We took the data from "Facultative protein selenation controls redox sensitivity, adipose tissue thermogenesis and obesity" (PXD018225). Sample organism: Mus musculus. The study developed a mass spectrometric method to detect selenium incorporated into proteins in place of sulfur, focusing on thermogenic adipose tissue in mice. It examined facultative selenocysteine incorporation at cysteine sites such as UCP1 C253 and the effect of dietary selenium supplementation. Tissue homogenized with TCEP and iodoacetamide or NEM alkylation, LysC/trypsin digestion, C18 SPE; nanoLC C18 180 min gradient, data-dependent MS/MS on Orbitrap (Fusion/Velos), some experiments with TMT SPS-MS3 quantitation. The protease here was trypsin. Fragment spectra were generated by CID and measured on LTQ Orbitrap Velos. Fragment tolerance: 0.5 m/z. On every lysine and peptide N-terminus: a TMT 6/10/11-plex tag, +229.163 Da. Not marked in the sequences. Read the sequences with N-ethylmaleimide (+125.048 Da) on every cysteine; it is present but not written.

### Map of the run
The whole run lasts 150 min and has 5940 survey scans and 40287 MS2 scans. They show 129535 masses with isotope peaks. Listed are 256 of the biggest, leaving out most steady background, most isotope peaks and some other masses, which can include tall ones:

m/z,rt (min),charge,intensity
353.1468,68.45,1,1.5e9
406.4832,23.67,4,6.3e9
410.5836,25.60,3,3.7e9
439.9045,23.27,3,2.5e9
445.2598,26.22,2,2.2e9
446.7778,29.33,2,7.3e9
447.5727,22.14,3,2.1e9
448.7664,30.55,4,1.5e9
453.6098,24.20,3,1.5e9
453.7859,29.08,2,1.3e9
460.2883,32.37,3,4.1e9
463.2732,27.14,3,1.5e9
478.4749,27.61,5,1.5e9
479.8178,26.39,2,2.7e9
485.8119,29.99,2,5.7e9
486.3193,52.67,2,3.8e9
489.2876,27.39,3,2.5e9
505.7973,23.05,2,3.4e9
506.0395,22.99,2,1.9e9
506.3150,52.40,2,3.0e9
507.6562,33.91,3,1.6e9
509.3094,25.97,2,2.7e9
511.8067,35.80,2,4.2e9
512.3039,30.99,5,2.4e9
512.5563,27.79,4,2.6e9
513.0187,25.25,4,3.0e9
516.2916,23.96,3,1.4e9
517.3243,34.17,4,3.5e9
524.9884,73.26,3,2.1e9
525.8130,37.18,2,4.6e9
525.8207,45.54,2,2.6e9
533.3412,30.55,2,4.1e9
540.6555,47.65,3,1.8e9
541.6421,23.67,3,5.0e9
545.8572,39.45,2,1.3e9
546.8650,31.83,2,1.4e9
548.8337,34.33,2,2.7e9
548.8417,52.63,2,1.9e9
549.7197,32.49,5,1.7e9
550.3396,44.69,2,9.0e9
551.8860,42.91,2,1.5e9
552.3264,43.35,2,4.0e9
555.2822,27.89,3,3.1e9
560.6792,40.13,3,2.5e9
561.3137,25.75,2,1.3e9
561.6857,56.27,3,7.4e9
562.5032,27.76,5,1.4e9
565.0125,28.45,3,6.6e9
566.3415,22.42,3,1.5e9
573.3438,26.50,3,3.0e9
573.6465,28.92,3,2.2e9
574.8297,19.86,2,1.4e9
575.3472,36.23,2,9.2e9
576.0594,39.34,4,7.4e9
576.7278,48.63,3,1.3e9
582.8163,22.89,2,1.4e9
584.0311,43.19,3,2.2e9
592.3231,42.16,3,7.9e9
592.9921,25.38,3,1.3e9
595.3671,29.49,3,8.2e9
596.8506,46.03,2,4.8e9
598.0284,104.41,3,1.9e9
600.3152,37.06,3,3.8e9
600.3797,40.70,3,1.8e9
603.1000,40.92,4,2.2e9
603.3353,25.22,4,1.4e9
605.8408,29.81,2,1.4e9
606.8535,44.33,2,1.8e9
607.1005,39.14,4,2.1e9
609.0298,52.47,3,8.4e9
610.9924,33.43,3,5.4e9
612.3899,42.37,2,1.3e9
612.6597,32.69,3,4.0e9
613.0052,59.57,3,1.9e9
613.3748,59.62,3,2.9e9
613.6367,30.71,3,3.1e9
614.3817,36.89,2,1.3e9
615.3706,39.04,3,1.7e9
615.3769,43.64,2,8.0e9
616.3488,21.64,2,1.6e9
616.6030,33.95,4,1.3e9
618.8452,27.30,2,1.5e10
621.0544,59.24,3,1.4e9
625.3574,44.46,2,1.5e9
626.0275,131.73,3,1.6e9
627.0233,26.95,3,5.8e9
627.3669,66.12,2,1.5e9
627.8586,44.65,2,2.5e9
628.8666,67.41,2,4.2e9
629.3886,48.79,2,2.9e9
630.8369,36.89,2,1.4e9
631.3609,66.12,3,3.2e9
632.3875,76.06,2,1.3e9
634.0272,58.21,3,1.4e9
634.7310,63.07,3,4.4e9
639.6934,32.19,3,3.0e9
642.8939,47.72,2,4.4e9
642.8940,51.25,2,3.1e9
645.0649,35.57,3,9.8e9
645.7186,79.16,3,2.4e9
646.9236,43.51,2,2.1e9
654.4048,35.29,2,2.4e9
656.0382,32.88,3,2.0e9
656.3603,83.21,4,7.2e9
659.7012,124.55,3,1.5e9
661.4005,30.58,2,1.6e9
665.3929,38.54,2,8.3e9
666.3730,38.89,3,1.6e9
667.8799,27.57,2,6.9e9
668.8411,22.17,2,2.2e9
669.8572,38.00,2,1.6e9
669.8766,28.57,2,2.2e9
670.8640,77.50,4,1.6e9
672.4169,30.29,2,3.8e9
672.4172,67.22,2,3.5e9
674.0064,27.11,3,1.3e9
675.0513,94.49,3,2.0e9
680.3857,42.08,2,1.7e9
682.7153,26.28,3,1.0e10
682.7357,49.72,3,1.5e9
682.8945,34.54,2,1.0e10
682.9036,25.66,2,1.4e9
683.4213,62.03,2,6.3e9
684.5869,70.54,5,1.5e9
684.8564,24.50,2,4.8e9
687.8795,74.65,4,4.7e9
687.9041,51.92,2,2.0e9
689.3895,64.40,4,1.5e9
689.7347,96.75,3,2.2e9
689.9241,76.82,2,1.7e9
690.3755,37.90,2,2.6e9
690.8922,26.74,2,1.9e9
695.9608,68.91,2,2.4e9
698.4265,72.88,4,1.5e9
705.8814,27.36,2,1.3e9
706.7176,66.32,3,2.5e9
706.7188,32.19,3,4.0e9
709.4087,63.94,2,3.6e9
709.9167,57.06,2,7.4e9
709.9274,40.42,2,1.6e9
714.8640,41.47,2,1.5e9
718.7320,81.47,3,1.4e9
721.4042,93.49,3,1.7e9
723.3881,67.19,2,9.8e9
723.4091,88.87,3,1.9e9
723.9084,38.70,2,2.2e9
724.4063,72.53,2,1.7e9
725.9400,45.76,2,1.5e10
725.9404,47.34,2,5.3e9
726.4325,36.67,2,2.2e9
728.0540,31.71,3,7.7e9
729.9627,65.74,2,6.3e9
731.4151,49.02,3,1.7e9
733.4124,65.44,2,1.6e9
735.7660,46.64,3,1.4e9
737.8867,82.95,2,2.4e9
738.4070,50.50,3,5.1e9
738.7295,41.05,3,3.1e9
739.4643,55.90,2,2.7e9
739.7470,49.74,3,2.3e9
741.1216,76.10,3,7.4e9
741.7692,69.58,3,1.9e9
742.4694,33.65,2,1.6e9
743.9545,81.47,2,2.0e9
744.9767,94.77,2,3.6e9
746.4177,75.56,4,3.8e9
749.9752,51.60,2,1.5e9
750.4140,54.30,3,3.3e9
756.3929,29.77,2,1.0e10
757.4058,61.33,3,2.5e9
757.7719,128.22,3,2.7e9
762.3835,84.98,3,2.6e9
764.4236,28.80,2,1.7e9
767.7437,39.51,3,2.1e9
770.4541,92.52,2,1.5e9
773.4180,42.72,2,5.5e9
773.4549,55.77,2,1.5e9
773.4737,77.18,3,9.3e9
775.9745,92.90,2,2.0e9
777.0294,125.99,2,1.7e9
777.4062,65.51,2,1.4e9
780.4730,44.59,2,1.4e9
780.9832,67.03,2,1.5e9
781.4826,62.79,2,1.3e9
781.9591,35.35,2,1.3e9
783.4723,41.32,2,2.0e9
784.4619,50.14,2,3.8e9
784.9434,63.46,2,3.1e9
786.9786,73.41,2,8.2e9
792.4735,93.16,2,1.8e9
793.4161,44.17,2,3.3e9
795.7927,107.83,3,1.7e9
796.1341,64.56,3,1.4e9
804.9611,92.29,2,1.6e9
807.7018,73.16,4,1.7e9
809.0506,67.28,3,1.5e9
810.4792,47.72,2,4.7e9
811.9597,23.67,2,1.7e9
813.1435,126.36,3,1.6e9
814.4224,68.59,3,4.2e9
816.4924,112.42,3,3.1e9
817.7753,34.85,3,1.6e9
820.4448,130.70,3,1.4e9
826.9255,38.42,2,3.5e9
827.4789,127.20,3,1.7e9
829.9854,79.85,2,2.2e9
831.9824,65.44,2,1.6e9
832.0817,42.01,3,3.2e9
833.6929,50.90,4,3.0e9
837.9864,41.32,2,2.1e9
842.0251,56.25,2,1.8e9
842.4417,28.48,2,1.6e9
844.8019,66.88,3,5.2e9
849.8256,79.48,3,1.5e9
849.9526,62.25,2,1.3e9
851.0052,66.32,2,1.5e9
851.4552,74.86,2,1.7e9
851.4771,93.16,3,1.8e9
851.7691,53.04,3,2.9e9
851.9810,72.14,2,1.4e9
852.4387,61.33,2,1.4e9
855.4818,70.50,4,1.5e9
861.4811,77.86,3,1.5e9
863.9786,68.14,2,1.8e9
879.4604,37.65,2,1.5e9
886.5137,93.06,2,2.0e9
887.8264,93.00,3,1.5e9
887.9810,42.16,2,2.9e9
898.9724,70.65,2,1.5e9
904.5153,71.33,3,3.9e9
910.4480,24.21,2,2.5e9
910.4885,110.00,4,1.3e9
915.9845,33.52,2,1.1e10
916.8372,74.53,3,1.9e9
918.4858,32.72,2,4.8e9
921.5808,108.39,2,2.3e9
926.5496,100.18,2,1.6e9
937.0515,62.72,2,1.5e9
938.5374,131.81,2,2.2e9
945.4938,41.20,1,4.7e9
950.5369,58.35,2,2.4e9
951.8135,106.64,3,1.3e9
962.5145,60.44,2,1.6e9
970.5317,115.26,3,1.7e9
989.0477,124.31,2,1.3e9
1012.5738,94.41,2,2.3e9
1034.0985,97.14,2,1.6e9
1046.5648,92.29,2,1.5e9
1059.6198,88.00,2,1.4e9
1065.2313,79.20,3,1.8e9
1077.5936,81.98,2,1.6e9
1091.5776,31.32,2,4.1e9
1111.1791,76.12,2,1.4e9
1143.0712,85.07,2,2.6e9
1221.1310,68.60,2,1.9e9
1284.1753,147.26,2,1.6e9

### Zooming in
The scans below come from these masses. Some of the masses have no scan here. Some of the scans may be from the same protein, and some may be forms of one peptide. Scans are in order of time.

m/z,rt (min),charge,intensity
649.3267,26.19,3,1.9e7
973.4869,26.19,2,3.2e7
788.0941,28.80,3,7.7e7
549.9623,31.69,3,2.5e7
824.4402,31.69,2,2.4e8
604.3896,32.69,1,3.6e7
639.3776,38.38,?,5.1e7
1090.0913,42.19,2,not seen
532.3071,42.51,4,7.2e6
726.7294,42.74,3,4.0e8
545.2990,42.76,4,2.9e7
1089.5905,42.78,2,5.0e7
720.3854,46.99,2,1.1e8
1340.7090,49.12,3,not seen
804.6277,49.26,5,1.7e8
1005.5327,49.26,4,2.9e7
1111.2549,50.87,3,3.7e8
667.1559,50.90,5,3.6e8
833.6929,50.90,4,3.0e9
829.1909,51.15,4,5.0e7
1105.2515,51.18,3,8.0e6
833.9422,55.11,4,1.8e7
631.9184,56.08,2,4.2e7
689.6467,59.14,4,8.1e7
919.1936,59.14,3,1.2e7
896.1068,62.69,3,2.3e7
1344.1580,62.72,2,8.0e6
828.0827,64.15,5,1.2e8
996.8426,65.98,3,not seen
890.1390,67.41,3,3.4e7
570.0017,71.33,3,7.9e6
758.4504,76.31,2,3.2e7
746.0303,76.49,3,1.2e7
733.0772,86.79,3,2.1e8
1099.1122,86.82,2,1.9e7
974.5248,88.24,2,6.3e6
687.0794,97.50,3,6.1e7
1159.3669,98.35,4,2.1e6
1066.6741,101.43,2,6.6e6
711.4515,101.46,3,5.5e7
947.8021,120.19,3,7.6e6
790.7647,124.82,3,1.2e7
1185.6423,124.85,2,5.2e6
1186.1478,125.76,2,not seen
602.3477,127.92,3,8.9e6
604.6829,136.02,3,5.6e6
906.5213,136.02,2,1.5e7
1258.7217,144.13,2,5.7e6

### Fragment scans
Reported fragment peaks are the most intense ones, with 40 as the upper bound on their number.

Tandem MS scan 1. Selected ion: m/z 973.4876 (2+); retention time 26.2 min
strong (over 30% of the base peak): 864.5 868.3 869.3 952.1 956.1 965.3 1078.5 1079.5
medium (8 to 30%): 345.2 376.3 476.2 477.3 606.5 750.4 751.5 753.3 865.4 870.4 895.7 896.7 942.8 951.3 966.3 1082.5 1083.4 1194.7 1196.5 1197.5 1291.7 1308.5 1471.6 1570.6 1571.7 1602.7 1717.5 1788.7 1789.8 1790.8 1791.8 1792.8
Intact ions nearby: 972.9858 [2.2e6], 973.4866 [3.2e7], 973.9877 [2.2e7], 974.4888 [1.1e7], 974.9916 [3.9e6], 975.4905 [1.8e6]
Proposed peptides: {"DMYNDTLNGSTEK": 0.99}
Peak assignments: 345.2 = b1, 376.3 = y1, 476.2 = b2, 606.5 = y3, 750.4 = y5, 753.3 = b4, 864.5 = y6, 865.4 = y6 isotope, 868.3 = b5, 965.3 = precursor-NH3(2+), 1078.5 = y8, 1082.5 = b7, 1196.5 = b8, 1570.6 = b12

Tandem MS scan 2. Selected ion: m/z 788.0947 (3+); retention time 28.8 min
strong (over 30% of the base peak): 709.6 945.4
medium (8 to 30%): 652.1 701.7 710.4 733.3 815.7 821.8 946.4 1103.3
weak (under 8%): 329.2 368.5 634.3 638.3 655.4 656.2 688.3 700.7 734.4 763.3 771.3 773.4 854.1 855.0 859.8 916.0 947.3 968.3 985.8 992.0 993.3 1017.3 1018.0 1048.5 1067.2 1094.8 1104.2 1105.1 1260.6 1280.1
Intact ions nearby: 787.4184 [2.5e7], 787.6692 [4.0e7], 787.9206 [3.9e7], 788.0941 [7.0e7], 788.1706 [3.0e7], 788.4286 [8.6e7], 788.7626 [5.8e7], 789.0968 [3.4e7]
Proposed peptides: {"VVARPPPVGAEDPDVTASAER": 0.99}
Peak assignments: 329.2 = b1, 634.3 = y6, 638.3 = b4-NH3, 652.1 = b11(2+), 655.4 = b4, 709.6 = b12(2+), 733.3 = y7, 815.7 = b14(2+), 945.4 = y9, 946.4 = y9 isotope, 968.3 = y19(2+), 1094.8 = b20(2+), 1260.6 = y12

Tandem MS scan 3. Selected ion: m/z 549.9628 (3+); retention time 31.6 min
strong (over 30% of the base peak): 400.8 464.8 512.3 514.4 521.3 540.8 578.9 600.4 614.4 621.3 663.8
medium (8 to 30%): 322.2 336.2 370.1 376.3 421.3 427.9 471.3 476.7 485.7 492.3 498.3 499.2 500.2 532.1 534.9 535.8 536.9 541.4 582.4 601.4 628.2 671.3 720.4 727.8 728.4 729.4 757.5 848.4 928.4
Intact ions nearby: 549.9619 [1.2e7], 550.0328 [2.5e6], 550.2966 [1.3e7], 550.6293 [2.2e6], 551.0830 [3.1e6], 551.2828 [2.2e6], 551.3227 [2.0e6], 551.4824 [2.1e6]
Proposed peptides: {"QNQAEQVEAVFR": 0.99}
Peak assignments: 322.2 = y2, 421.3 = y3, 464.8 = b6(2+), 492.3 = y4, 514.4 = b7(2+), 578.9 = b8(2+), 582.4 = b3-H2O, 600.4 = b3, 614.4 = b9(2+), 621.3 = y5, 663.8 = b10(2+), 671.3 = b4, 720.4 = y6, 728.4 = b11-H2O(2+), 848.4 = y7, 928.4 = b6

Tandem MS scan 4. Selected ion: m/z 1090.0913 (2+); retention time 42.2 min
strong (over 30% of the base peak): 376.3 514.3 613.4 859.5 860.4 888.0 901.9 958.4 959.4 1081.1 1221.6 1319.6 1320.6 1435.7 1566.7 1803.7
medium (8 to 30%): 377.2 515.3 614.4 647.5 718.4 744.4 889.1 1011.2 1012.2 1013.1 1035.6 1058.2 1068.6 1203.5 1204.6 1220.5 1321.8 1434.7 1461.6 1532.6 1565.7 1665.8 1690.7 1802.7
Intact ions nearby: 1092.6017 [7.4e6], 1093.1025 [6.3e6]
Proposed peptides: {"FHVMDVQGSTEASAIK isolated at M+1": 0.80, "FHVMDVQ(deam)GSTEASAIK": 0.20}
Peak assignments (best match): 376.3 = y1, 514.3 = b2, 515.3 = b2 isotope, 613.4 = b3, 614.4 = b3 isotope, 647.5 = y4, 718.4 = y5, 744.4 = b4, 859.5 = b5, 901.9 = y15(2+) or b15(2+), 958.4 = b6, 959.4 = b6 isotope, 1035.6 = y8, 1068.6 = b7-H2O, 1203.5 = y10-NH3, 1220.5 = y10, 1319.6 = y11, 1320.6 = y11 isotope, 1434.7 = y12, 1565.7 = y13, 1802.7 = b15

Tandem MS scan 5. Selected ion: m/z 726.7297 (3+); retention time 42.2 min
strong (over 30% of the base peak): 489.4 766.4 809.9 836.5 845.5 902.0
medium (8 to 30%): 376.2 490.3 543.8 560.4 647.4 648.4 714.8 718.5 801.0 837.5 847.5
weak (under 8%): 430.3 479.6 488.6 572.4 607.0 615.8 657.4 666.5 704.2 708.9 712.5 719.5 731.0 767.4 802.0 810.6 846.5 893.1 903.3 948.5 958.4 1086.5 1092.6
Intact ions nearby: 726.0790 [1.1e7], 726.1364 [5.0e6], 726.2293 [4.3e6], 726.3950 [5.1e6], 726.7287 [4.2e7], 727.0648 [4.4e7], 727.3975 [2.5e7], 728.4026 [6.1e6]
Proposed peptides: {"FHVMDVQGSTEASAIK": 0.99}
Peak assignments: 376.2 = y1, 430.3 = b5(2+), 489.4 = y2, 490.3 = y2 isotope, 543.8 = b7(2+), 560.4 = y3, 572.4 = b8(2+), 615.8 = b9(2+), 647.4 = y4, 657.4 = b10-H2O(2+), 666.5 = b10(2+), 708.9 = y12-H2O(2+), 718.5 = y5, 719.5 = y5 isotope, 731.0 = b11(2+), 766.4 = b12(2+), 801.0 = b13-H2O(2+), 809.9 = b13(2+), 836.5 = b14-H2O(2+), 845.5 = b14(2+), 847.5 = y6, 948.5 = y7, 958.4 = b6, 1086.5 = b7, 1092.6 = y9

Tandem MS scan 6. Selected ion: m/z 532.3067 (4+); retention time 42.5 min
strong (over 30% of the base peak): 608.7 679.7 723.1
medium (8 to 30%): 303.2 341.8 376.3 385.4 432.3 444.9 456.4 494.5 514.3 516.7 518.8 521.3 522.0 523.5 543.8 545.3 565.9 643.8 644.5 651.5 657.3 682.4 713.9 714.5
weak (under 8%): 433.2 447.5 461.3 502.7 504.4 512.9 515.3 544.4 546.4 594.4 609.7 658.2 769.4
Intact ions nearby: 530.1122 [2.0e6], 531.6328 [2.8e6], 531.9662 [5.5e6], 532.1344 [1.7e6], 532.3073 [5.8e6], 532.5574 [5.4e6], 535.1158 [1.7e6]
Proposed peptides: {"SVKDVVEAASHIEQR": 0.99}
Peak assignments: 303.2 = y2, 385.4 = y6(2+), 432.3 = y3, 433.2 = y3 isotope, 444.9 = b4(2+), 456.4 = y8(2+), 494.5 = b5(2+), 543.8 = b6(2+), 545.3 = y4, 546.4 = y4 isotope, 565.9 = b12(3+), 608.7 = b7(2+) or b13(3+), 643.8 = b8(2+), 679.7 = b9(2+), 682.4 = y5, 723.1 = b10(2+), 769.4 = y6

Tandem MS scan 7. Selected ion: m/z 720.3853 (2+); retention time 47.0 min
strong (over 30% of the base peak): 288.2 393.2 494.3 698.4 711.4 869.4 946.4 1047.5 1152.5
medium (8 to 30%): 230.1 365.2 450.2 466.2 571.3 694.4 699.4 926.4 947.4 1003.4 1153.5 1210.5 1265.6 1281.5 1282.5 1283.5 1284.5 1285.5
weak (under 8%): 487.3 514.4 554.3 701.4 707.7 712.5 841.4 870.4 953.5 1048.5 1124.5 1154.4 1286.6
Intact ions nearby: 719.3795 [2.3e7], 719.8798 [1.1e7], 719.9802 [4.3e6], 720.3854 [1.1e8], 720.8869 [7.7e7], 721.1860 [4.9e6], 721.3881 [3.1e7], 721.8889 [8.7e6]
Proposed peptides: {"YTPMFGPEIR": 0.99}
Peak assignments: 288.2 = y2, 365.2 = a1, 393.2 = b1, 466.2 = a2, 494.3 = b2, 514.4 = y4, 554.3 = y5-NH3, 571.3 = y5, 694.4 = a4, 701.4 = y6-NH3, 711.4 = precursor-H2O(2+), 841.4 = a5, 869.4 = b5, 870.4 = b5 isotope, 926.4 = b6, 946.4 = y8, 947.4 = y8 isotope, 1047.5 = y9, 1048.5 = y9 isotope, 1124.5 = a8, 1152.5 = b8, 1153.5 = b8 isotope, 1265.6 = b9

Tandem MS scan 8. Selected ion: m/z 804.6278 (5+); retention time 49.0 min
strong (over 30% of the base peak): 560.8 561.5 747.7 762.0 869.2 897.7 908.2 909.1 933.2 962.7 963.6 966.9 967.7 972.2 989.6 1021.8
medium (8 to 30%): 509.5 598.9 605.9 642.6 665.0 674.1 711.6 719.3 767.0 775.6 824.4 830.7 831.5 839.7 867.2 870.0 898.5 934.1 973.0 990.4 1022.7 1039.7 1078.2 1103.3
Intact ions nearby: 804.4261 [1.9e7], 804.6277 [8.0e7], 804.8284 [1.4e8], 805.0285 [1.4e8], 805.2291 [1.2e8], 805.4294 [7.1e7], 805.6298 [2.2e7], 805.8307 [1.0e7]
Proposed peptides: {"KTETVCTFQDGALVQHQQWDGKESTITR": 0.90}
Peak assignments: 509.5 = b5(2+), 560.8 = y8(2+), 674.1 = b7(2+), 711.6 = y10(2+), 719.3 = y16(3+), 747.7 = b8(2+), 762.0 = y18(3+), 775.6 = y11(2+) or b16-H2O(3+), 824.4 = b17(3+), 839.7 = y12(2+), 869.2 = b10(2+), 897.7 = b11(2+), 908.2 = y13(2+), 933.2 = b12(2+), 972.2 = y14(2+), 989.6 = b13(2+), 1021.8 = y15(2+), 1078.2 = y16(2+), 1103.3 = b15(2+)

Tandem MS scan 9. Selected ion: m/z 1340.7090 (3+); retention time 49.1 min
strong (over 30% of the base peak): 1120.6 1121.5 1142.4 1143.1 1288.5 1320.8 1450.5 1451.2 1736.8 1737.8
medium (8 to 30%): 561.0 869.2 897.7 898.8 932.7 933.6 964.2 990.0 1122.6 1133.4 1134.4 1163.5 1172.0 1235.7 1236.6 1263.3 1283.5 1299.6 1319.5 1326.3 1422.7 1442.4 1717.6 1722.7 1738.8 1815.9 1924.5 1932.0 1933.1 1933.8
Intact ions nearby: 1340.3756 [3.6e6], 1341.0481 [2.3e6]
Proposed peptides: {"KTETVCTFQDGALVQHQQWDGKESTITR isolated at M+1": 0.90}
Peak assignments: 561.0 = y8(2+), 869.2 = b10(2+), 897.7 = b11(2+), 932.7 = b12(2+), 990.0 = b13(2+), 1120.6 = y8, 1142.4 = y18(2+), 1172.0 = b16(2+), 1235.7 = y9 or b17(2+), 1299.6 = b18(2+), 1450.5 = b20(2+), 1736.8 = b10, 1815.9 = b25(2+)

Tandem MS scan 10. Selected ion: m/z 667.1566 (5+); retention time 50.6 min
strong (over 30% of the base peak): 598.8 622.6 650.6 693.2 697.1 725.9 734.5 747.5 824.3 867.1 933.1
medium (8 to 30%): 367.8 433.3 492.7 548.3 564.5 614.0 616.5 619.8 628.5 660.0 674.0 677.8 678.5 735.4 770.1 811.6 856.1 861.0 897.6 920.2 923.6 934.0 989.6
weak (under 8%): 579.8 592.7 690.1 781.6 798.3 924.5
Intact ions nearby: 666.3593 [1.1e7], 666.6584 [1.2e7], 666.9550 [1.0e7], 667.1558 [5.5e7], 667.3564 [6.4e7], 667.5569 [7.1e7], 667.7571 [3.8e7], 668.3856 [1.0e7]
Relative to scan 8, the neutral mass is about 687.36 Da lighter. Shared peaks include scan 8's b7(2+), b8(2+), b11(2+), b12(2+) and b17(3+). Shifted by that mass, divided by the ion's charge: scan 8's y10(2+) to 367.8 (y4(2+) here), y13(2+) to 564.5 (y7(2+) here), y14(2+) to 628.5 (y8(2+) here), y15(2+) to 677.8 (y9(2+) here).
Proposed peptides: {"KTETVCTFQDGALVQHQQWDGK": 0.99}
Peak assignments: 367.8 = y4(2+), 433.3 = y2, 548.3 = y3, 564.5 = y7(2+), 614.0 = y14(3+), 628.5 = y8(2+), 674.0 = b7(2+), 677.8 = y9(2+), 734.5 = y4, 735.4 = y4 isotope, 747.5 = b8(2+), 770.1 = y11(2+), 781.6 = b16(3+), 798.3 = y12(2+), 811.6 = b9(2+), 824.3 = b17(3+), 856.1 = y13(2+), 867.1 = b18(3+), 897.6 = b11(2+), 920.2 = y14(2+), 933.1 = b12(2+), 989.6 = b13(2+) or a5

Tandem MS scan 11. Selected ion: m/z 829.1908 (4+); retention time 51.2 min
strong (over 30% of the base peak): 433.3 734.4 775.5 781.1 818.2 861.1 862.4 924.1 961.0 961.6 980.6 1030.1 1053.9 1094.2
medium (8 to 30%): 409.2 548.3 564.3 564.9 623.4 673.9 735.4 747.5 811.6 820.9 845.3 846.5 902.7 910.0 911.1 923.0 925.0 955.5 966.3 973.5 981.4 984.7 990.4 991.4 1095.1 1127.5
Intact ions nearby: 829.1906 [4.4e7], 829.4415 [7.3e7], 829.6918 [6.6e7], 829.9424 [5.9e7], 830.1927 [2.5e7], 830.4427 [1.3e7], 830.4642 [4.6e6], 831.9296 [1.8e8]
Compared with scan 10, the neutral mass is about 18.01 Da lighter. The peaks in common include scan 10's b7(2+), b8(2+), b9(2+), y2, y3, y4 and y7(2+). Moved by the same mass, divided by the ion's charge: scan 10's b12(2+) to 924.1, b16(3+) to 775.5, b17(3+) to 818.2, b18(3+) to 861.1.
Proposed peptides: {"KTETVCTFQD(-h2o)GALVQHQQWDGK": 0.85, "other": 0.15}
Peak assignments: 409.2 = b3(2+), 433.3 = y2, 548.3 = y3, 564.3 = y7(2+), 623.4 = b6(2+), 673.9 = b7(2+), 734.4 = y4, 735.4 = y4 isotope, 747.5 = b8(2+), 775.5 = b16(3+), 811.6 = b9(2+), 818.2 = b17(3+), 845.3 = y5-NH3, 861.1 = b18(3+), 862.4 = y5, 910.0 = y21(3+), 923.0 = b19(3+), 924.1 = b12(2+), 973.5 = y6-NH3, 980.6 = b13(2+), 984.7 = y15(2+), 990.4 = y6, 991.4 = y6 isotope, 1030.1 = b14(2+), 1094.2 = b15(2+), 1127.5 = y7

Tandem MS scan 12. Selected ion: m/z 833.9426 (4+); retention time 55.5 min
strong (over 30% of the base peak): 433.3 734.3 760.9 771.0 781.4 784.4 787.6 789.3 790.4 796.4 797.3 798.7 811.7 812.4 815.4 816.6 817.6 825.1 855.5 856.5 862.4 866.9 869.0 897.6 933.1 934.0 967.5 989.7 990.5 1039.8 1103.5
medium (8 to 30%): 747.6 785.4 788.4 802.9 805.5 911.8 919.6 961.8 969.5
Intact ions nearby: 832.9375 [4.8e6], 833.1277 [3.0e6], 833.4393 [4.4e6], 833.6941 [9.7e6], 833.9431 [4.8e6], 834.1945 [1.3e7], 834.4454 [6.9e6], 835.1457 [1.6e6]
Proposed peptides: {"KTETVCTFQDGALVQHQQWDGK isolated at M+1": 0.90, "KTETVCTFQDGALVQ(deam)HQQWDGK": 0.05}
Peak assignments (best match): 433.3 = y2, 734.3 = y4, 747.6 = b8(2+), 798.7 = y12(2+), 805.5 = y18(3+), 811.7 = b9(2+), 862.4 = y5, 866.9 = b18(3+), 869.0 = b10(2+), 897.6 = b11(2+), 933.1 = b12(2+), 989.7 = b13(2+), 1103.5 = b15(2+)

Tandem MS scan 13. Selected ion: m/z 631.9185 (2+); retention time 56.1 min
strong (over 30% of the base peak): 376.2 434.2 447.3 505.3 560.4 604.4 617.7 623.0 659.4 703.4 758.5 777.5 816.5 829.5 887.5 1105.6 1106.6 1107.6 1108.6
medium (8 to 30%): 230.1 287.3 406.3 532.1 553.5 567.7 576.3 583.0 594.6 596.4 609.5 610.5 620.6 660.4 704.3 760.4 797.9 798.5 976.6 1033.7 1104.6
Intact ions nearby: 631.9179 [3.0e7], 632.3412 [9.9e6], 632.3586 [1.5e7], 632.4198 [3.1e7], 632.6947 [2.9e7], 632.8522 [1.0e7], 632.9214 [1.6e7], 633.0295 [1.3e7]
Proposed peptides: {"GFAVVLAK": 0.99}
Peak assignments: 287.3 = b1, 376.2 = y1, 434.2 = b2, 447.3 = y2, 505.3 = b3, 560.4 = y3, 604.4 = b4, 623.0 = precursor-H2O(2+), 659.4 = y4, 660.4 = y4 isotope, 703.4 = b5, 704.3 = b5 isotope, 758.5 = y5, 798.5 = b6-H2O, 816.5 = b6, 829.5 = y6, 887.5 = b7, 976.6 = y7

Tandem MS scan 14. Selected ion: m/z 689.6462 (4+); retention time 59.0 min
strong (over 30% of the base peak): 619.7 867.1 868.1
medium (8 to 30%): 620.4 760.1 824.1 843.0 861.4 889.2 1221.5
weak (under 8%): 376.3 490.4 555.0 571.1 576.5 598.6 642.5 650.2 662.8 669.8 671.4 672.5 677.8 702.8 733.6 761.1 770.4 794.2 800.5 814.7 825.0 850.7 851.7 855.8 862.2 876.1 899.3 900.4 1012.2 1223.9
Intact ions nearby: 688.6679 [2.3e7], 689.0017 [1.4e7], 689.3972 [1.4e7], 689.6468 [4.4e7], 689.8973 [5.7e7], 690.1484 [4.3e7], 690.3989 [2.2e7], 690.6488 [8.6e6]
Proposed peptides: {"GCGVVEFKDEEFVKK": 0.99}
Peak assignments: 376.3 = y1, 490.4 = y4(2+), 555.0 = y5(2+), 619.7 = y6(2+) or y9(3+), 671.4 = b4, 733.6 = y2, 760.1 = b9(2+), 770.4 = b5, 824.1 = y14(3+) or b10(2+), 855.8 = y8(2+), 889.2 = b11(2+), 899.3 = b6, 900.4 = b6 isotope, 1012.2 = b13(2+)

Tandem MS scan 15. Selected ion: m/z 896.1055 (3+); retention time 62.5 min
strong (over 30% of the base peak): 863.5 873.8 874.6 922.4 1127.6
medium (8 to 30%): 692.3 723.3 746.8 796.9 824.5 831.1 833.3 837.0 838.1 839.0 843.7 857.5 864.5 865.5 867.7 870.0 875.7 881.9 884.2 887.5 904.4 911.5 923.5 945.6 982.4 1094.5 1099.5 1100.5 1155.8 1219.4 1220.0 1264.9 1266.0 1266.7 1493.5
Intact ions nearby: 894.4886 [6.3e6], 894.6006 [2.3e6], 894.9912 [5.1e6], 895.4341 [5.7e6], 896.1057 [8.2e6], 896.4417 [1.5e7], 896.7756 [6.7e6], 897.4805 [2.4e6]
Proposed peptides: {"AGGGGGGGGGSSGDYGLVTAGCGFGK": 0.60, "other": 0.40}
Peak assignments: 796.9 = b18(2+), 873.8 = b20-H2O(2+), 904.4 = y6-H2O, 911.5 = b21(2+), 922.4 = y6, 923.5 = y6 isotope, 1094.5 = y8, 1127.6 = b24(2+), 1493.5 = b17

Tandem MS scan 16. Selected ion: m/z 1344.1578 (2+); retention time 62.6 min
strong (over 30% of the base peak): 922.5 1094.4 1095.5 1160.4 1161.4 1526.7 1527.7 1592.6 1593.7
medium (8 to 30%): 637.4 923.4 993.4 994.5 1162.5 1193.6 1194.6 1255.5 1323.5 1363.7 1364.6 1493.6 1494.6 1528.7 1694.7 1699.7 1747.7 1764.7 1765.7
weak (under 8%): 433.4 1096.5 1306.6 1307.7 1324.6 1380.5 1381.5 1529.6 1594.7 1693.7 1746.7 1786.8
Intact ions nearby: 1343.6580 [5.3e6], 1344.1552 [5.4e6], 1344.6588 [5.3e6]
Proposed peptides: {"AGGGGGGGGGSSGDYGLVTAGCGFGK isolated at M+1": 0.90}
Peak assignments: 433.4 = y2, 637.4 = y4, 922.5 = y6, 923.4 = y6 isotope, 993.4 = y7, 994.5 = y7 isotope, 1094.4 = y8, 1160.4 = b14, 1161.4 = b14 isotope, 1193.6 = y9 or y25(2+), 1306.6 = y10, 1323.5 = b15, 1324.6 = b15 isotope, 1363.7 = y11, 1364.6 = y11 isotope, 1380.5 = b16, 1493.6 = b17, 1494.6 = b17 isotope, 1526.7 = y12, 1592.6 = b18, 1693.7 = b19, 1746.7 = b20-H2O, 1747.7 = b20-NH3, 1764.7 = b20

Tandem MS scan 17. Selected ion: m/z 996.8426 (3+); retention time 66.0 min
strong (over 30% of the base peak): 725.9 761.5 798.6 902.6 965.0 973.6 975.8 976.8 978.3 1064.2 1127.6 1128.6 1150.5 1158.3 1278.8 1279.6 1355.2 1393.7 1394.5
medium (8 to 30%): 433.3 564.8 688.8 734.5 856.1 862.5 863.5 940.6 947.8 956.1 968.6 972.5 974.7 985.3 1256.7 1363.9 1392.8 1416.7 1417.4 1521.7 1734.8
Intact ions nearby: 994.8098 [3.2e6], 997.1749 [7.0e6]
Against scan 10, this peptide measures about 343.24 Da lighter. Shared peaks include that scan's y2, y4, y7(2+), y12(2+) and y13(2+). Shifted by that mass, divided by the ion's charge: scan 10's b11(2+) to 725.9 (b10(2+) here), b12(2+) to 761.5 (b11(2+) here).
Proposed peptides: {"TE(me)TVCTFQDGALVQHQQWDGK": 0.85, "other": 0.15}
Peak assignments: 433.3 = y2, 564.8 = y7(2+), 725.9 = b10(2+), 734.5 = y4, 761.5 = b11(2+), 798.6 = y12(2+), 856.1 = y13(2+), 862.5 = y5, 902.6 = b5, 972.5 = y6-H2O, 1064.2 = b16(2+), 1127.6 = y7, 1150.5 = b7, 1158.3 = y17(2+), 1278.8 = b19(2+) or b8, 1393.7 = b9, 1394.5 = b9 isotope, 1521.7 = b11

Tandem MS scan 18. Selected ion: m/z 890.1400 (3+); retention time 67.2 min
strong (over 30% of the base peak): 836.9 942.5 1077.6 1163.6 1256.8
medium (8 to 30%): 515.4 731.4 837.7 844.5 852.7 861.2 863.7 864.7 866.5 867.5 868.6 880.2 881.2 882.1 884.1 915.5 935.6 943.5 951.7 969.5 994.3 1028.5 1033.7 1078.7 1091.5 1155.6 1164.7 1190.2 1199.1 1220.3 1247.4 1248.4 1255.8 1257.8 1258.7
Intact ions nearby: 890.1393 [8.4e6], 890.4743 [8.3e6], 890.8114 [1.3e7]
Proposed peptides: {"LGDSELALVCSQRPASLSQSPR": 0.99}
Peak assignments: 515.4 = b3, 731.4 = b5, 844.5 = b6, 884.1 = precursor-H2O(3+), 915.5 = b7, 942.5 = y9, 943.5 = y9 isotope, 969.5 = y17(2+), 1028.5 = b8, 1077.6 = y19(2+), 1091.5 = b18(2+), 1155.6 = b19(2+), 1163.6 = y21(2+), 1190.2 = b20-H2O(2+), 1199.1 = b20(2+)

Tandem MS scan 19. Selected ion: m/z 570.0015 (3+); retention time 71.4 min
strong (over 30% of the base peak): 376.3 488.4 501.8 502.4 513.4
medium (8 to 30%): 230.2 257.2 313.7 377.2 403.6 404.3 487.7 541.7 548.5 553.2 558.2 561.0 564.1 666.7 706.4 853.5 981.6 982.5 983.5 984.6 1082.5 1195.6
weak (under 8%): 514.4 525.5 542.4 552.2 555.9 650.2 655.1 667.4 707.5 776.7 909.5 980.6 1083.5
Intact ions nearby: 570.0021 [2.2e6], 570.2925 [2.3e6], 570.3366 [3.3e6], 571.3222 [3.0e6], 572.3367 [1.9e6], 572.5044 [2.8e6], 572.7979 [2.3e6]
Proposed peptides: {"LYSLFNDIHK": 0.99}
Peak assignments: 257.2 = y2(2+), 313.7 = y3(2+), 376.3 = y1, 377.2 = y1 isotope, 501.8 = y6(2+), 513.4 = y2, 514.4 = y2 isotope, 541.7 = b7(2+), 558.2 = y7(2+), 564.1 = precursor-H2O(3+), 666.7 = b9(2+), 706.4 = b4, 707.5 = b4 isotope, 853.5 = b5, 1082.5 = b7, 1083.5 = b7 isotope, 1195.6 = b8

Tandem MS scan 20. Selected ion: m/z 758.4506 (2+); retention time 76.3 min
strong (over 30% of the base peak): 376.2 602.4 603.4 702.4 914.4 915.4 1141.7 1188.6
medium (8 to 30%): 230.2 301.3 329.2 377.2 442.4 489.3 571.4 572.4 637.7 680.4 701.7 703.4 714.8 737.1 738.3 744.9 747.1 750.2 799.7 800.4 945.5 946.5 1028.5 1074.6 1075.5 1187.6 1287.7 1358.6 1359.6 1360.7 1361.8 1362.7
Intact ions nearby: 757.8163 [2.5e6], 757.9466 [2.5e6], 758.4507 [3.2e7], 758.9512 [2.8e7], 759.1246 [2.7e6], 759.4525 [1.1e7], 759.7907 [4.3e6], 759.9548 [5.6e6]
Proposed peptides: {"VLECDIIK": 0.99}
Peak assignments: 301.3 = a1, 329.2 = b1, 376.2 = y1, 442.4 = b2, 489.3 = y2, 571.4 = b3, 602.4 = y3, 914.4 = b5, 945.5 = y5, 1074.6 = y6, 1187.6 = y7

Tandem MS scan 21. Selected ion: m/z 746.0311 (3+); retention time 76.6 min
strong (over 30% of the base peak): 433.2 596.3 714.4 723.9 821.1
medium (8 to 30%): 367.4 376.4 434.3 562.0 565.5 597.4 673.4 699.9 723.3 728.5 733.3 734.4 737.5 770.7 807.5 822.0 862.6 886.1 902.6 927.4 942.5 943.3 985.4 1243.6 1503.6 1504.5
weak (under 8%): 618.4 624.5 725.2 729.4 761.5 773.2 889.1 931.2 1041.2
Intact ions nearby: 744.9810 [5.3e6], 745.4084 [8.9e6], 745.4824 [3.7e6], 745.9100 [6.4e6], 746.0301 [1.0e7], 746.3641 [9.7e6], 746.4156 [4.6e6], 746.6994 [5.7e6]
Proposed peptides: {"ACDELVEEMEHYGK": 0.99}
Peak assignments: 367.4 = y4(2+), 376.4 = y1, 433.2 = y2, 434.3 = y2 isotope, 562.0 = y7(2+), 596.3 = y3, 597.4 = y3 isotope, 723.3 = y10-H2O(2+), 733.3 = y4, 773.2 = b4, 821.1 = b11(2+), 862.6 = y5, 902.6 = b12(2+), 931.2 = b13(2+), 985.4 = b6, 1243.6 = b8, 1503.6 = b10, 1504.5 = b10 isotope

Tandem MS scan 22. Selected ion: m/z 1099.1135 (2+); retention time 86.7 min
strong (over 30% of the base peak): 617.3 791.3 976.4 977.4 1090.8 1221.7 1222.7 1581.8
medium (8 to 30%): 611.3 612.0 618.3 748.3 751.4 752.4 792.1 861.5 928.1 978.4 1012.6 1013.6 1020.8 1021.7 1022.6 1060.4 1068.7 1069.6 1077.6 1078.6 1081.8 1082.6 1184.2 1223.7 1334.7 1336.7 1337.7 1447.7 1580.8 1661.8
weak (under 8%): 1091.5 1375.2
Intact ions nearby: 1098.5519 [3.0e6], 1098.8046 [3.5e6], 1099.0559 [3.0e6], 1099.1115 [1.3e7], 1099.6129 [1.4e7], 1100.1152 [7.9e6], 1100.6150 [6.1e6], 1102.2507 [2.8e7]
Proposed peptides: {"NASDMIDKLTLTFNR": 0.90}
Peak assignments: 611.3 = y8(2+), 617.3 = b4, 618.3 = b4 isotope, 748.3 = b5, 751.4 = y6, 791.3 = y11(2+), 861.5 = b6, 976.4 = b7, 977.4 = b7 isotope, 1221.7 = y8, 1336.7 = y9, 1580.8 = y11

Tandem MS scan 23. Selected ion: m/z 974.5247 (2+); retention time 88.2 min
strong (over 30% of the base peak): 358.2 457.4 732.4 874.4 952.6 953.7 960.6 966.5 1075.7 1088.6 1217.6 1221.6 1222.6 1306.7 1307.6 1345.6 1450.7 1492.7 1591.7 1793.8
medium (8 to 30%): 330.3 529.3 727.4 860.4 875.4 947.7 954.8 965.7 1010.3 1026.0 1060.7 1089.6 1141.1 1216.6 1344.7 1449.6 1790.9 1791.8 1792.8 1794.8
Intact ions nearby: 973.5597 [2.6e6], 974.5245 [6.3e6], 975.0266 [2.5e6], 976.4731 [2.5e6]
Proposed peptides: {"QVFQQTLFCPGGLR": 0.99}
Peak assignments: 330.3 = a1, 358.2 = b1, 457.4 = b2, 727.4 = y6, 732.4 = b4, 860.4 = b5, 874.4 = y7, 875.4 = y7 isotope, 965.7 = precursor-H2O(2+), 966.5 = precursor-NH3(2+), 1088.6 = y9, 1089.6 = y9 isotope, 1216.6 = y10, 1221.6 = b8, 1344.7 = y11, 1449.6 = b9

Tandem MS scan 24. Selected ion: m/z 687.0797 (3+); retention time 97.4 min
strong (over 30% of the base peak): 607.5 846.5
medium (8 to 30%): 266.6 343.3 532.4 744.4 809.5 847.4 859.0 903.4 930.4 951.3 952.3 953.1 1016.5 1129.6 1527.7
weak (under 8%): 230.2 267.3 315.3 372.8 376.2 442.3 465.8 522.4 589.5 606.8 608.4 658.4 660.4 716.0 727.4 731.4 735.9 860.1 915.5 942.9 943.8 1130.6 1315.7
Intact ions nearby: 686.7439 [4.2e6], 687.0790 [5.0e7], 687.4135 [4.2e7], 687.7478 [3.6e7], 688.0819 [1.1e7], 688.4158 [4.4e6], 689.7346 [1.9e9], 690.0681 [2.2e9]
Proposed peptides: {"IVFAADGLLWPDKR": 0.99}
Peak assignments: 266.6 = y2(2+), 315.3 = a1, 343.3 = b1, 372.8 = y4(2+), 442.3 = b2, 465.8 = y5(2+), 522.4 = y6(2+), 532.4 = y2, 589.5 = b3, 607.5 = y8(2+), 658.4 = b10(2+), 660.4 = b4, 731.4 = b5, 735.9 = y11(2+), 744.4 = y4, 809.5 = y12(2+), 846.5 = b6, 847.4 = b6 isotope, 859.0 = y13(2+), 903.4 = b7, 930.4 = y5, 942.9 = b13(2+), 1016.5 = b8, 1129.6 = b9, 1130.6 = b9 isotope, 1315.7 = b10, 1527.7 = b12

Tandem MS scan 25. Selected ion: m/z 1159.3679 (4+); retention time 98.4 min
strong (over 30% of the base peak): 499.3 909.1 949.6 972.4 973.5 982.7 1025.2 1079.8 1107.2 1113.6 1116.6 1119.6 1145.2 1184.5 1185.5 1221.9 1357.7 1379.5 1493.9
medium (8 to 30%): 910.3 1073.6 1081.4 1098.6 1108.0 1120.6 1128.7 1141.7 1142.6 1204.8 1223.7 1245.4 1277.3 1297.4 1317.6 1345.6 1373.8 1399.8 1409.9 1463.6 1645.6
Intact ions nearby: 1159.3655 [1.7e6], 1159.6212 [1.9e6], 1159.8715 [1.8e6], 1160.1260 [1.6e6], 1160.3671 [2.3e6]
Proposed peptides: {"ACYLSINPQKDEALETEKVQYTLPDGSTLDVGPAR": 0.90}
Peak assignments: 499.3 = y5, 909.1 = b11(2+), 949.6 = b18(3+), 972.4 = y10, 982.7 = b19(3+), 1025.2 = b20(3+), 1073.6 = y18(2+), 1079.8 = b21(3+), 1113.6 = b22(3+), 1119.6 = b7, 1120.6 = b7 isotope, 1184.5 = y12, 1185.5 = y12 isotope, 1204.8 = y29-H2O(3+), 1221.9 = b25(3+), 1245.4 = b17(2+), 1277.3 = y31(3+), 1297.4 = y13 or b28-H2O(3+), 1345.6 = y23(2+), 1379.5 = b30(3+), 1409.9 = y24(2+), 1645.6 = y26(2+)

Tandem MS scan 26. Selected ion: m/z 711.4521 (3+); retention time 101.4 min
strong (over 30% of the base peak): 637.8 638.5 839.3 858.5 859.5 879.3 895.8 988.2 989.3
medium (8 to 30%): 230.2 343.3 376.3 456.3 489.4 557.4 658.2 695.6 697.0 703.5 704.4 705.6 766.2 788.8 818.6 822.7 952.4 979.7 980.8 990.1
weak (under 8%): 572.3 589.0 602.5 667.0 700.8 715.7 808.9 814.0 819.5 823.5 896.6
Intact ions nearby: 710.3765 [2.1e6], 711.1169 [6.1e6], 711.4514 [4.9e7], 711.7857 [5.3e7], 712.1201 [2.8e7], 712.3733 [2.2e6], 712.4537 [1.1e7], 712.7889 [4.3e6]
Proposed peptides: {"LLTWDVKDTLIK": 0.99}
Peak assignments: 343.3 = b1, 376.3 = y1, 456.3 = b2, 489.4 = y2, 557.4 = b3, 602.5 = y3, 637.8 = y7(2+), 658.2 = b7(2+), 695.6 = y8(2+), 703.5 = y4, 704.4 = y4 isotope, 705.6 = precursor-H2O(3+), 715.7 = b8(2+), 766.2 = b9(2+), 788.8 = y9(2+), 818.6 = y5, 819.5 = y5 isotope, 822.7 = b10(2+), 839.3 = y10(2+), 858.5 = b5, 859.5 = b5 isotope, 879.3 = b11(2+), 895.8 = y11(2+)

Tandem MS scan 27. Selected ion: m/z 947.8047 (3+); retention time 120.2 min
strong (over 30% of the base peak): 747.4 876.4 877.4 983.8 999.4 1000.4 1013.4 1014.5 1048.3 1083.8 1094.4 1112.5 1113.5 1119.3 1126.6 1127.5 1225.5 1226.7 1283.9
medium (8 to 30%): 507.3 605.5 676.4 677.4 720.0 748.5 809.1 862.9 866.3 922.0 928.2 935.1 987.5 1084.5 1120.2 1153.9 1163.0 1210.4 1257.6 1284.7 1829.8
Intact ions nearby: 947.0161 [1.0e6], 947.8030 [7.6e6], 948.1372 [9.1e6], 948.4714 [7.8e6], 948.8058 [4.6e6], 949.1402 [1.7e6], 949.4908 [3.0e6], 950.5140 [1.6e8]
Proposed peptides: {"EFYNTDIITEEMLHEAASLETR": 0.99}
Peak assignments: 507.3 = y9(2+), 605.5 = y5, 676.4 = y6, 747.4 = y7, 748.5 = y7 isotope, 809.1 = y14(2+), 866.3 = b5-H2O, 876.4 = y8, 877.4 = y8 isotope, 922.0 = y16(2+), 983.8 = b14(2+), 999.4 = b6, 1000.4 = b6 isotope, 1013.4 = y9, 1014.5 = y9 isotope, 1048.3 = b15(2+), 1083.8 = b16(2+), 1084.5 = a7, 1112.5 = b7, 1113.5 = b7 isotope, 1119.3 = b17(2+), 1126.6 = y10, 1153.9 = b18-H2O(2+) or b18-NH3(2+), 1163.0 = b18(2+), 1210.4 = b19-H2O(2+) or b19-NH3(2+), 1225.5 = b8, 1226.7 = b8 isotope, 1257.6 = y11, 1283.9 = b20(2+)

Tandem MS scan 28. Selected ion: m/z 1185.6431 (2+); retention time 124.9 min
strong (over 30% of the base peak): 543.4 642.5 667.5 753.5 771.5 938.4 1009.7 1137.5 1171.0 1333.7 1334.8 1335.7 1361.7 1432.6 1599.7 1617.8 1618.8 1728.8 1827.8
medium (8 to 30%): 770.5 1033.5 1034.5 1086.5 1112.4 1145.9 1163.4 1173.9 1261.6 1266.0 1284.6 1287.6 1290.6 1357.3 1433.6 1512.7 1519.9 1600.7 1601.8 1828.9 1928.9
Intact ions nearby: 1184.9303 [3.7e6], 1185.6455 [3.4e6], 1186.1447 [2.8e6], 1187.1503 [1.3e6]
Proposed peptides: {"ISIVESCFGAAGQPLTIPGR": 0.99}
Peak assignments: 543.4 = y5 or b3, 642.5 = b4, 753.5 = y7, 771.5 = b5, 938.4 = y9, 1009.7 = y10, 1086.5 = b7, 1137.5 = y12, 1284.6 = y13, 1290.6 = b9, 1361.7 = b10, 1432.6 = b11, 1433.6 = b11 isotope, 1512.7 = y14, 1599.7 = y15, 1600.7 = y15 isotope, 1617.8 = b13, 1618.8 = b13 isotope, 1728.8 = y16, 1827.8 = y17, 1828.9 = y17 isotope, 1928.9 = b16

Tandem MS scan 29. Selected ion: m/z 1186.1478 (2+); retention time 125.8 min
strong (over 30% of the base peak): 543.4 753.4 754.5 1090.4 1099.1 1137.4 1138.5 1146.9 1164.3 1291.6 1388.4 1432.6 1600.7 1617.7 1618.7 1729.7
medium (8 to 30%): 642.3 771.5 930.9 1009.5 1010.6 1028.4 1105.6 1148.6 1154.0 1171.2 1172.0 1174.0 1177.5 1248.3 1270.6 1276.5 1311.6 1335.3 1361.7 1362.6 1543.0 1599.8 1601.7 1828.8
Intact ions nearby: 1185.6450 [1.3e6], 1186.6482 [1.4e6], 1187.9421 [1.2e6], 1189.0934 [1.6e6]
Proposed peptides: {"ISIVESCFGAAGQPLTIPGR isolated at M+1": 0.85, "other": 0.15}
Peak assignments: 543.4 = b3 or y5, 642.3 = b4, 753.4 = y7, 771.5 = b5, 1009.5 = y10, 1137.4 = y12, 1177.5 = precursor-NH3(2+), 1361.7 = b10, 1432.6 = b11, 1599.8 = y15, 1600.7 = b13-NH3, 1601.7 = b13-NH3 isotope, 1617.7 = b13

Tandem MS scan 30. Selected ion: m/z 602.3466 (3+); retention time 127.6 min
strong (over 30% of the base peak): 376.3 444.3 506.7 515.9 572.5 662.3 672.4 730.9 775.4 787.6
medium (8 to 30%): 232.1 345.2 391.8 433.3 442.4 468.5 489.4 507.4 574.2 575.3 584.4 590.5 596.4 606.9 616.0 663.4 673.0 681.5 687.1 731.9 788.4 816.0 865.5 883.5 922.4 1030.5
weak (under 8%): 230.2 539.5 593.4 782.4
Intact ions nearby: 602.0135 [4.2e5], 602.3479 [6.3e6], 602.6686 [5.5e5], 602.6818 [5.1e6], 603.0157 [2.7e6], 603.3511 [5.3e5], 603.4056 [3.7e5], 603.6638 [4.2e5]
Proposed peptides: {"VPINETFISMVIGR": 0.99}
Peak assignments: 232.1 = y2, 345.2 = y3, 391.8 = b5(2+), 442.4 = b6(2+), 444.3 = y4, 506.7 = b7-H2O(2+), 515.9 = b7(2+), 539.5 = b3, 572.5 = b8(2+), 575.3 = y5, 596.4 = precursor-H2O(3+), 606.9 = b9-H2O(2+), 616.0 = b9(2+), 662.3 = y6, 663.4 = y6 isotope, 672.4 = b10-H2O(2+), 681.5 = b10(2+) or y12-H2O(2+), 730.9 = b11(2+), 775.4 = y7, 782.4 = b5, 787.6 = b12(2+), 816.0 = b13(2+), 865.5 = b6-H2O, 883.5 = b6, 922.4 = y8, 1030.5 = b7

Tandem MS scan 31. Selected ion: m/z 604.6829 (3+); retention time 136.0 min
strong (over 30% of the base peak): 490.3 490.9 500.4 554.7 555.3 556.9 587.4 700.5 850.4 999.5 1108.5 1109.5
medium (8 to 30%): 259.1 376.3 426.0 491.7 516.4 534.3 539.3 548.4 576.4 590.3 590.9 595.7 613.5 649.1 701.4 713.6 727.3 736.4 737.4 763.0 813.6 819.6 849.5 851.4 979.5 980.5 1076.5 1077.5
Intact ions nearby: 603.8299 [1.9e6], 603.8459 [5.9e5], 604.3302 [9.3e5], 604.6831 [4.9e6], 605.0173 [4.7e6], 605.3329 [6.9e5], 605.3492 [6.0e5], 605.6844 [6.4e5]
Proposed peptides: {"IVSCGNAIIAEVLR": 0.90}
Peak assignments: 516.4 = y4, 556.9 = b8(2+), 587.4 = y5, 613.5 = b9(2+), 649.1 = b10(2+), 700.5 = y6, 701.4 = y6 isotope, 713.6 = b11(2+), 763.0 = b12(2+), 813.6 = y7, 819.6 = b13(2+), 999.5 = b7

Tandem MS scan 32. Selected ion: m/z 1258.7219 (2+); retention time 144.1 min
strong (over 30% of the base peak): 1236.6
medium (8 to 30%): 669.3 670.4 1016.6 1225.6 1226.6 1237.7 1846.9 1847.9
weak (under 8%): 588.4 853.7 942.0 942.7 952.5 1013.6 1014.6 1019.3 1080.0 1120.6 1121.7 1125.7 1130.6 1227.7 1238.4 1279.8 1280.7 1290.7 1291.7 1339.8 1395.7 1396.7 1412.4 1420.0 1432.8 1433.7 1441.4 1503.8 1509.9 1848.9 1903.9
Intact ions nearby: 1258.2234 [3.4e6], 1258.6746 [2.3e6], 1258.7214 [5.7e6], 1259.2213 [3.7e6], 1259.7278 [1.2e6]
Proposed peptides: {"QPVDPQLLGIPDYFDIVK isolated at M+1": 0.85, "other": 0.15}
Peak assignments: 588.4 = y3, 669.3 = b4, 670.4 = b4 isotope, 1013.6 = y6, 1120.6 = b8, 1225.6 = y8, 1226.6 = y8 isotope, 1290.7 = b10, 1395.7 = y10, 1396.7 = y10 isotope, 1846.9 = y14

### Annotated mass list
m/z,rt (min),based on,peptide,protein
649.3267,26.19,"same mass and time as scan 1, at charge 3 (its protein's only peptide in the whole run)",DMYNDTLNGSTEK,Qki (rests on one peptide)
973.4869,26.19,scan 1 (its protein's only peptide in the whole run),DMYNDTLNGSTEK,Qki (rests on one peptide)
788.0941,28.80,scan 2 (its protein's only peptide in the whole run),VVARPPPVGAEDPDVTASAER,Mcl1 (rests on one peptide)
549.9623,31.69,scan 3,QNQAEQVEAVFR,Mrps30
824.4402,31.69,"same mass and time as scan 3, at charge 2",QNQAEQVEAVFR,Mrps30
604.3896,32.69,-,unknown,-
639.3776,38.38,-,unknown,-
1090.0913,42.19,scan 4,FHVMDVQGSTEASAIK isolated at M+1 (uncertain),Pdia4
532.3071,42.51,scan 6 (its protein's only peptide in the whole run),SVKDVVEAASHIEQR,Itga11 (rests on one peptide)
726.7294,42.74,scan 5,FHVMDVQGSTEASAIK,Pdia4
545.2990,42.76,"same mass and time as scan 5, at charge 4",FHVMDVQGSTEASAIK,Pdia4
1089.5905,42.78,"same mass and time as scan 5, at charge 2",FHVMDVQGSTEASAIK,Pdia4
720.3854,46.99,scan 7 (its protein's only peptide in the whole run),YTPMFGPEIR,Smpd4 (rests on one peptide)
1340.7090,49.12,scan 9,KTETVCTFQDGALVQHQQWDGKESTITR isolated at M+1,Fabp5
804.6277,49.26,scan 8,KTETVCTFQDGALVQHQQWDGKESTITR,Fabp5
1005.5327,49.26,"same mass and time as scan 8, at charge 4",KTETVCTFQDGALVQHQQWDGKESTITR,Fabp5
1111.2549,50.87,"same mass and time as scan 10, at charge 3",KTETVCTFQDGALVQHQQWDGK,Fabp5
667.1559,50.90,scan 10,KTETVCTFQDGALVQHQQWDGK,Fabp5
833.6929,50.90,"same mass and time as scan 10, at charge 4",KTETVCTFQDGALVQHQQWDGK,Fabp5
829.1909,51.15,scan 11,KTETVCTFQD(-h2o)GALVQHQQWDGK,Fabp5
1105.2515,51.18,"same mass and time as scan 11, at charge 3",KTETVCTFQD(-h2o)GALVQHQQWDGK,Fabp5
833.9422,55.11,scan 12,KTETVCTFQDGALVQHQQWDGK isolated at M+1,Fabp5
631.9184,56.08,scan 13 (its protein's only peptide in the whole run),GFAVVLAK,Tyw1 (rests on one peptide)
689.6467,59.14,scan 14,GCGVVEFKDEEFVKK,Myef2
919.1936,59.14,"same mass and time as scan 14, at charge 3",GCGVVEFKDEEFVKK,Myef2
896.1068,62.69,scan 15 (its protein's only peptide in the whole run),AGGGGGGGGGSSGDYGLVTAGCGFGK (uncertain),"Pptc7, if the peptide is right (rests on one peptide)"
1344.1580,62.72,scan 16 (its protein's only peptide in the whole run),AGGGGGGGGGSSGDYGLVTAGCGFGK isolated at M+1,Pptc7 (rests on one peptide)
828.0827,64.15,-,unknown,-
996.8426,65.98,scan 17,TE(me)TVCTFQDGALVQHQQWDGK,Fabp5
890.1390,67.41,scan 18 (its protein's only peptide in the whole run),LGDSELALVCSQRPASLSQSPR,Wdr91 (rests on one peptide)
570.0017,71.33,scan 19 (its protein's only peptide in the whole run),LYSLFNDIHK,Ccn1 (rests on one peptide)
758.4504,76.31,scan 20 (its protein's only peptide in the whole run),VLECDIIK,Rbm4b (or a close relative) (rests on one peptide)
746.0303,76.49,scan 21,ACDELVEEMEHYGK,Plod2
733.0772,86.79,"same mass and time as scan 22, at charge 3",NASDMIDKLTLTFNR,Atp5f1c
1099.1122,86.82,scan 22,NASDMIDKLTLTFNR,Atp5f1c
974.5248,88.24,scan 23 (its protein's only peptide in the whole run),QVFQQTLFCPGGLR,Irf3 (rests on one peptide)
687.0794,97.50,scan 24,IVFAADGLLWPDKR,Plod2
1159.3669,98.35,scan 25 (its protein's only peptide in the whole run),ACYLSINPQKDEALETEKVQYTLPDGSTLDVGPAR,Actr1b (rests on one peptide)
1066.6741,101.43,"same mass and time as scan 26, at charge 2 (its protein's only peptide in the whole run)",LLTWDVKDTLIK,Hdhd3 (rests on one peptide)
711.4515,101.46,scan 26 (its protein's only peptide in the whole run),LLTWDVKDTLIK,Hdhd3 (rests on one peptide)
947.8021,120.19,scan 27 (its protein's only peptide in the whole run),EFYNTDIITEEMLHEAASLETR,Exd2 (rests on one peptide)
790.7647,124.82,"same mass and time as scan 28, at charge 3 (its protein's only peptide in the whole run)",ISIVESCFGAAGQPLTIPGR,Plekhf2 (rests on one peptide)
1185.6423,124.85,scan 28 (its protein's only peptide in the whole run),ISIVESCFGAAGQPLTIPGR,Plekhf2 (rests on one peptide)
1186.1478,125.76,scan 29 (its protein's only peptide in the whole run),ISIVESCFGAAGQPLTIPGR isolated at M+1,Plekhf2 (rests on one peptide)
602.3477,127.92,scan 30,VPINETFISMVIGR,Washc5
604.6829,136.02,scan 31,IVSCGNAIIAEVLR,Washc5
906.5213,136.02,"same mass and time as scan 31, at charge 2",IVSCGNAIIAEVLR,Washc5
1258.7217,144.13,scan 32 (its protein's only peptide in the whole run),QPVDPQLLGIPDYFDIVK isolated at M+1,Crebbp (or a close relative) (rests on one peptide)

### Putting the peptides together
- Scans 8, 9, 10, 11, 12 and 17: 3 peptides of Fatty acid-binding protein 5 (Fabp5, Q05816). These scans cover residues 82-109 of its 135 residues.
- Scans 21 and 24: 2 peptides of Procollagen-lysine,2-oxoglutarate 5-dioxygenase 2 (Plod2, Q9R0B9). These scans cover residues 136-149 and 575-588 of its 737 residues.
- Scans 30 and 31: 2 peptides of WASH complex subunit 5 (Washc5, Q8C2E7). These scans cover residues 18-31 and 215-228 of its 1159 residues.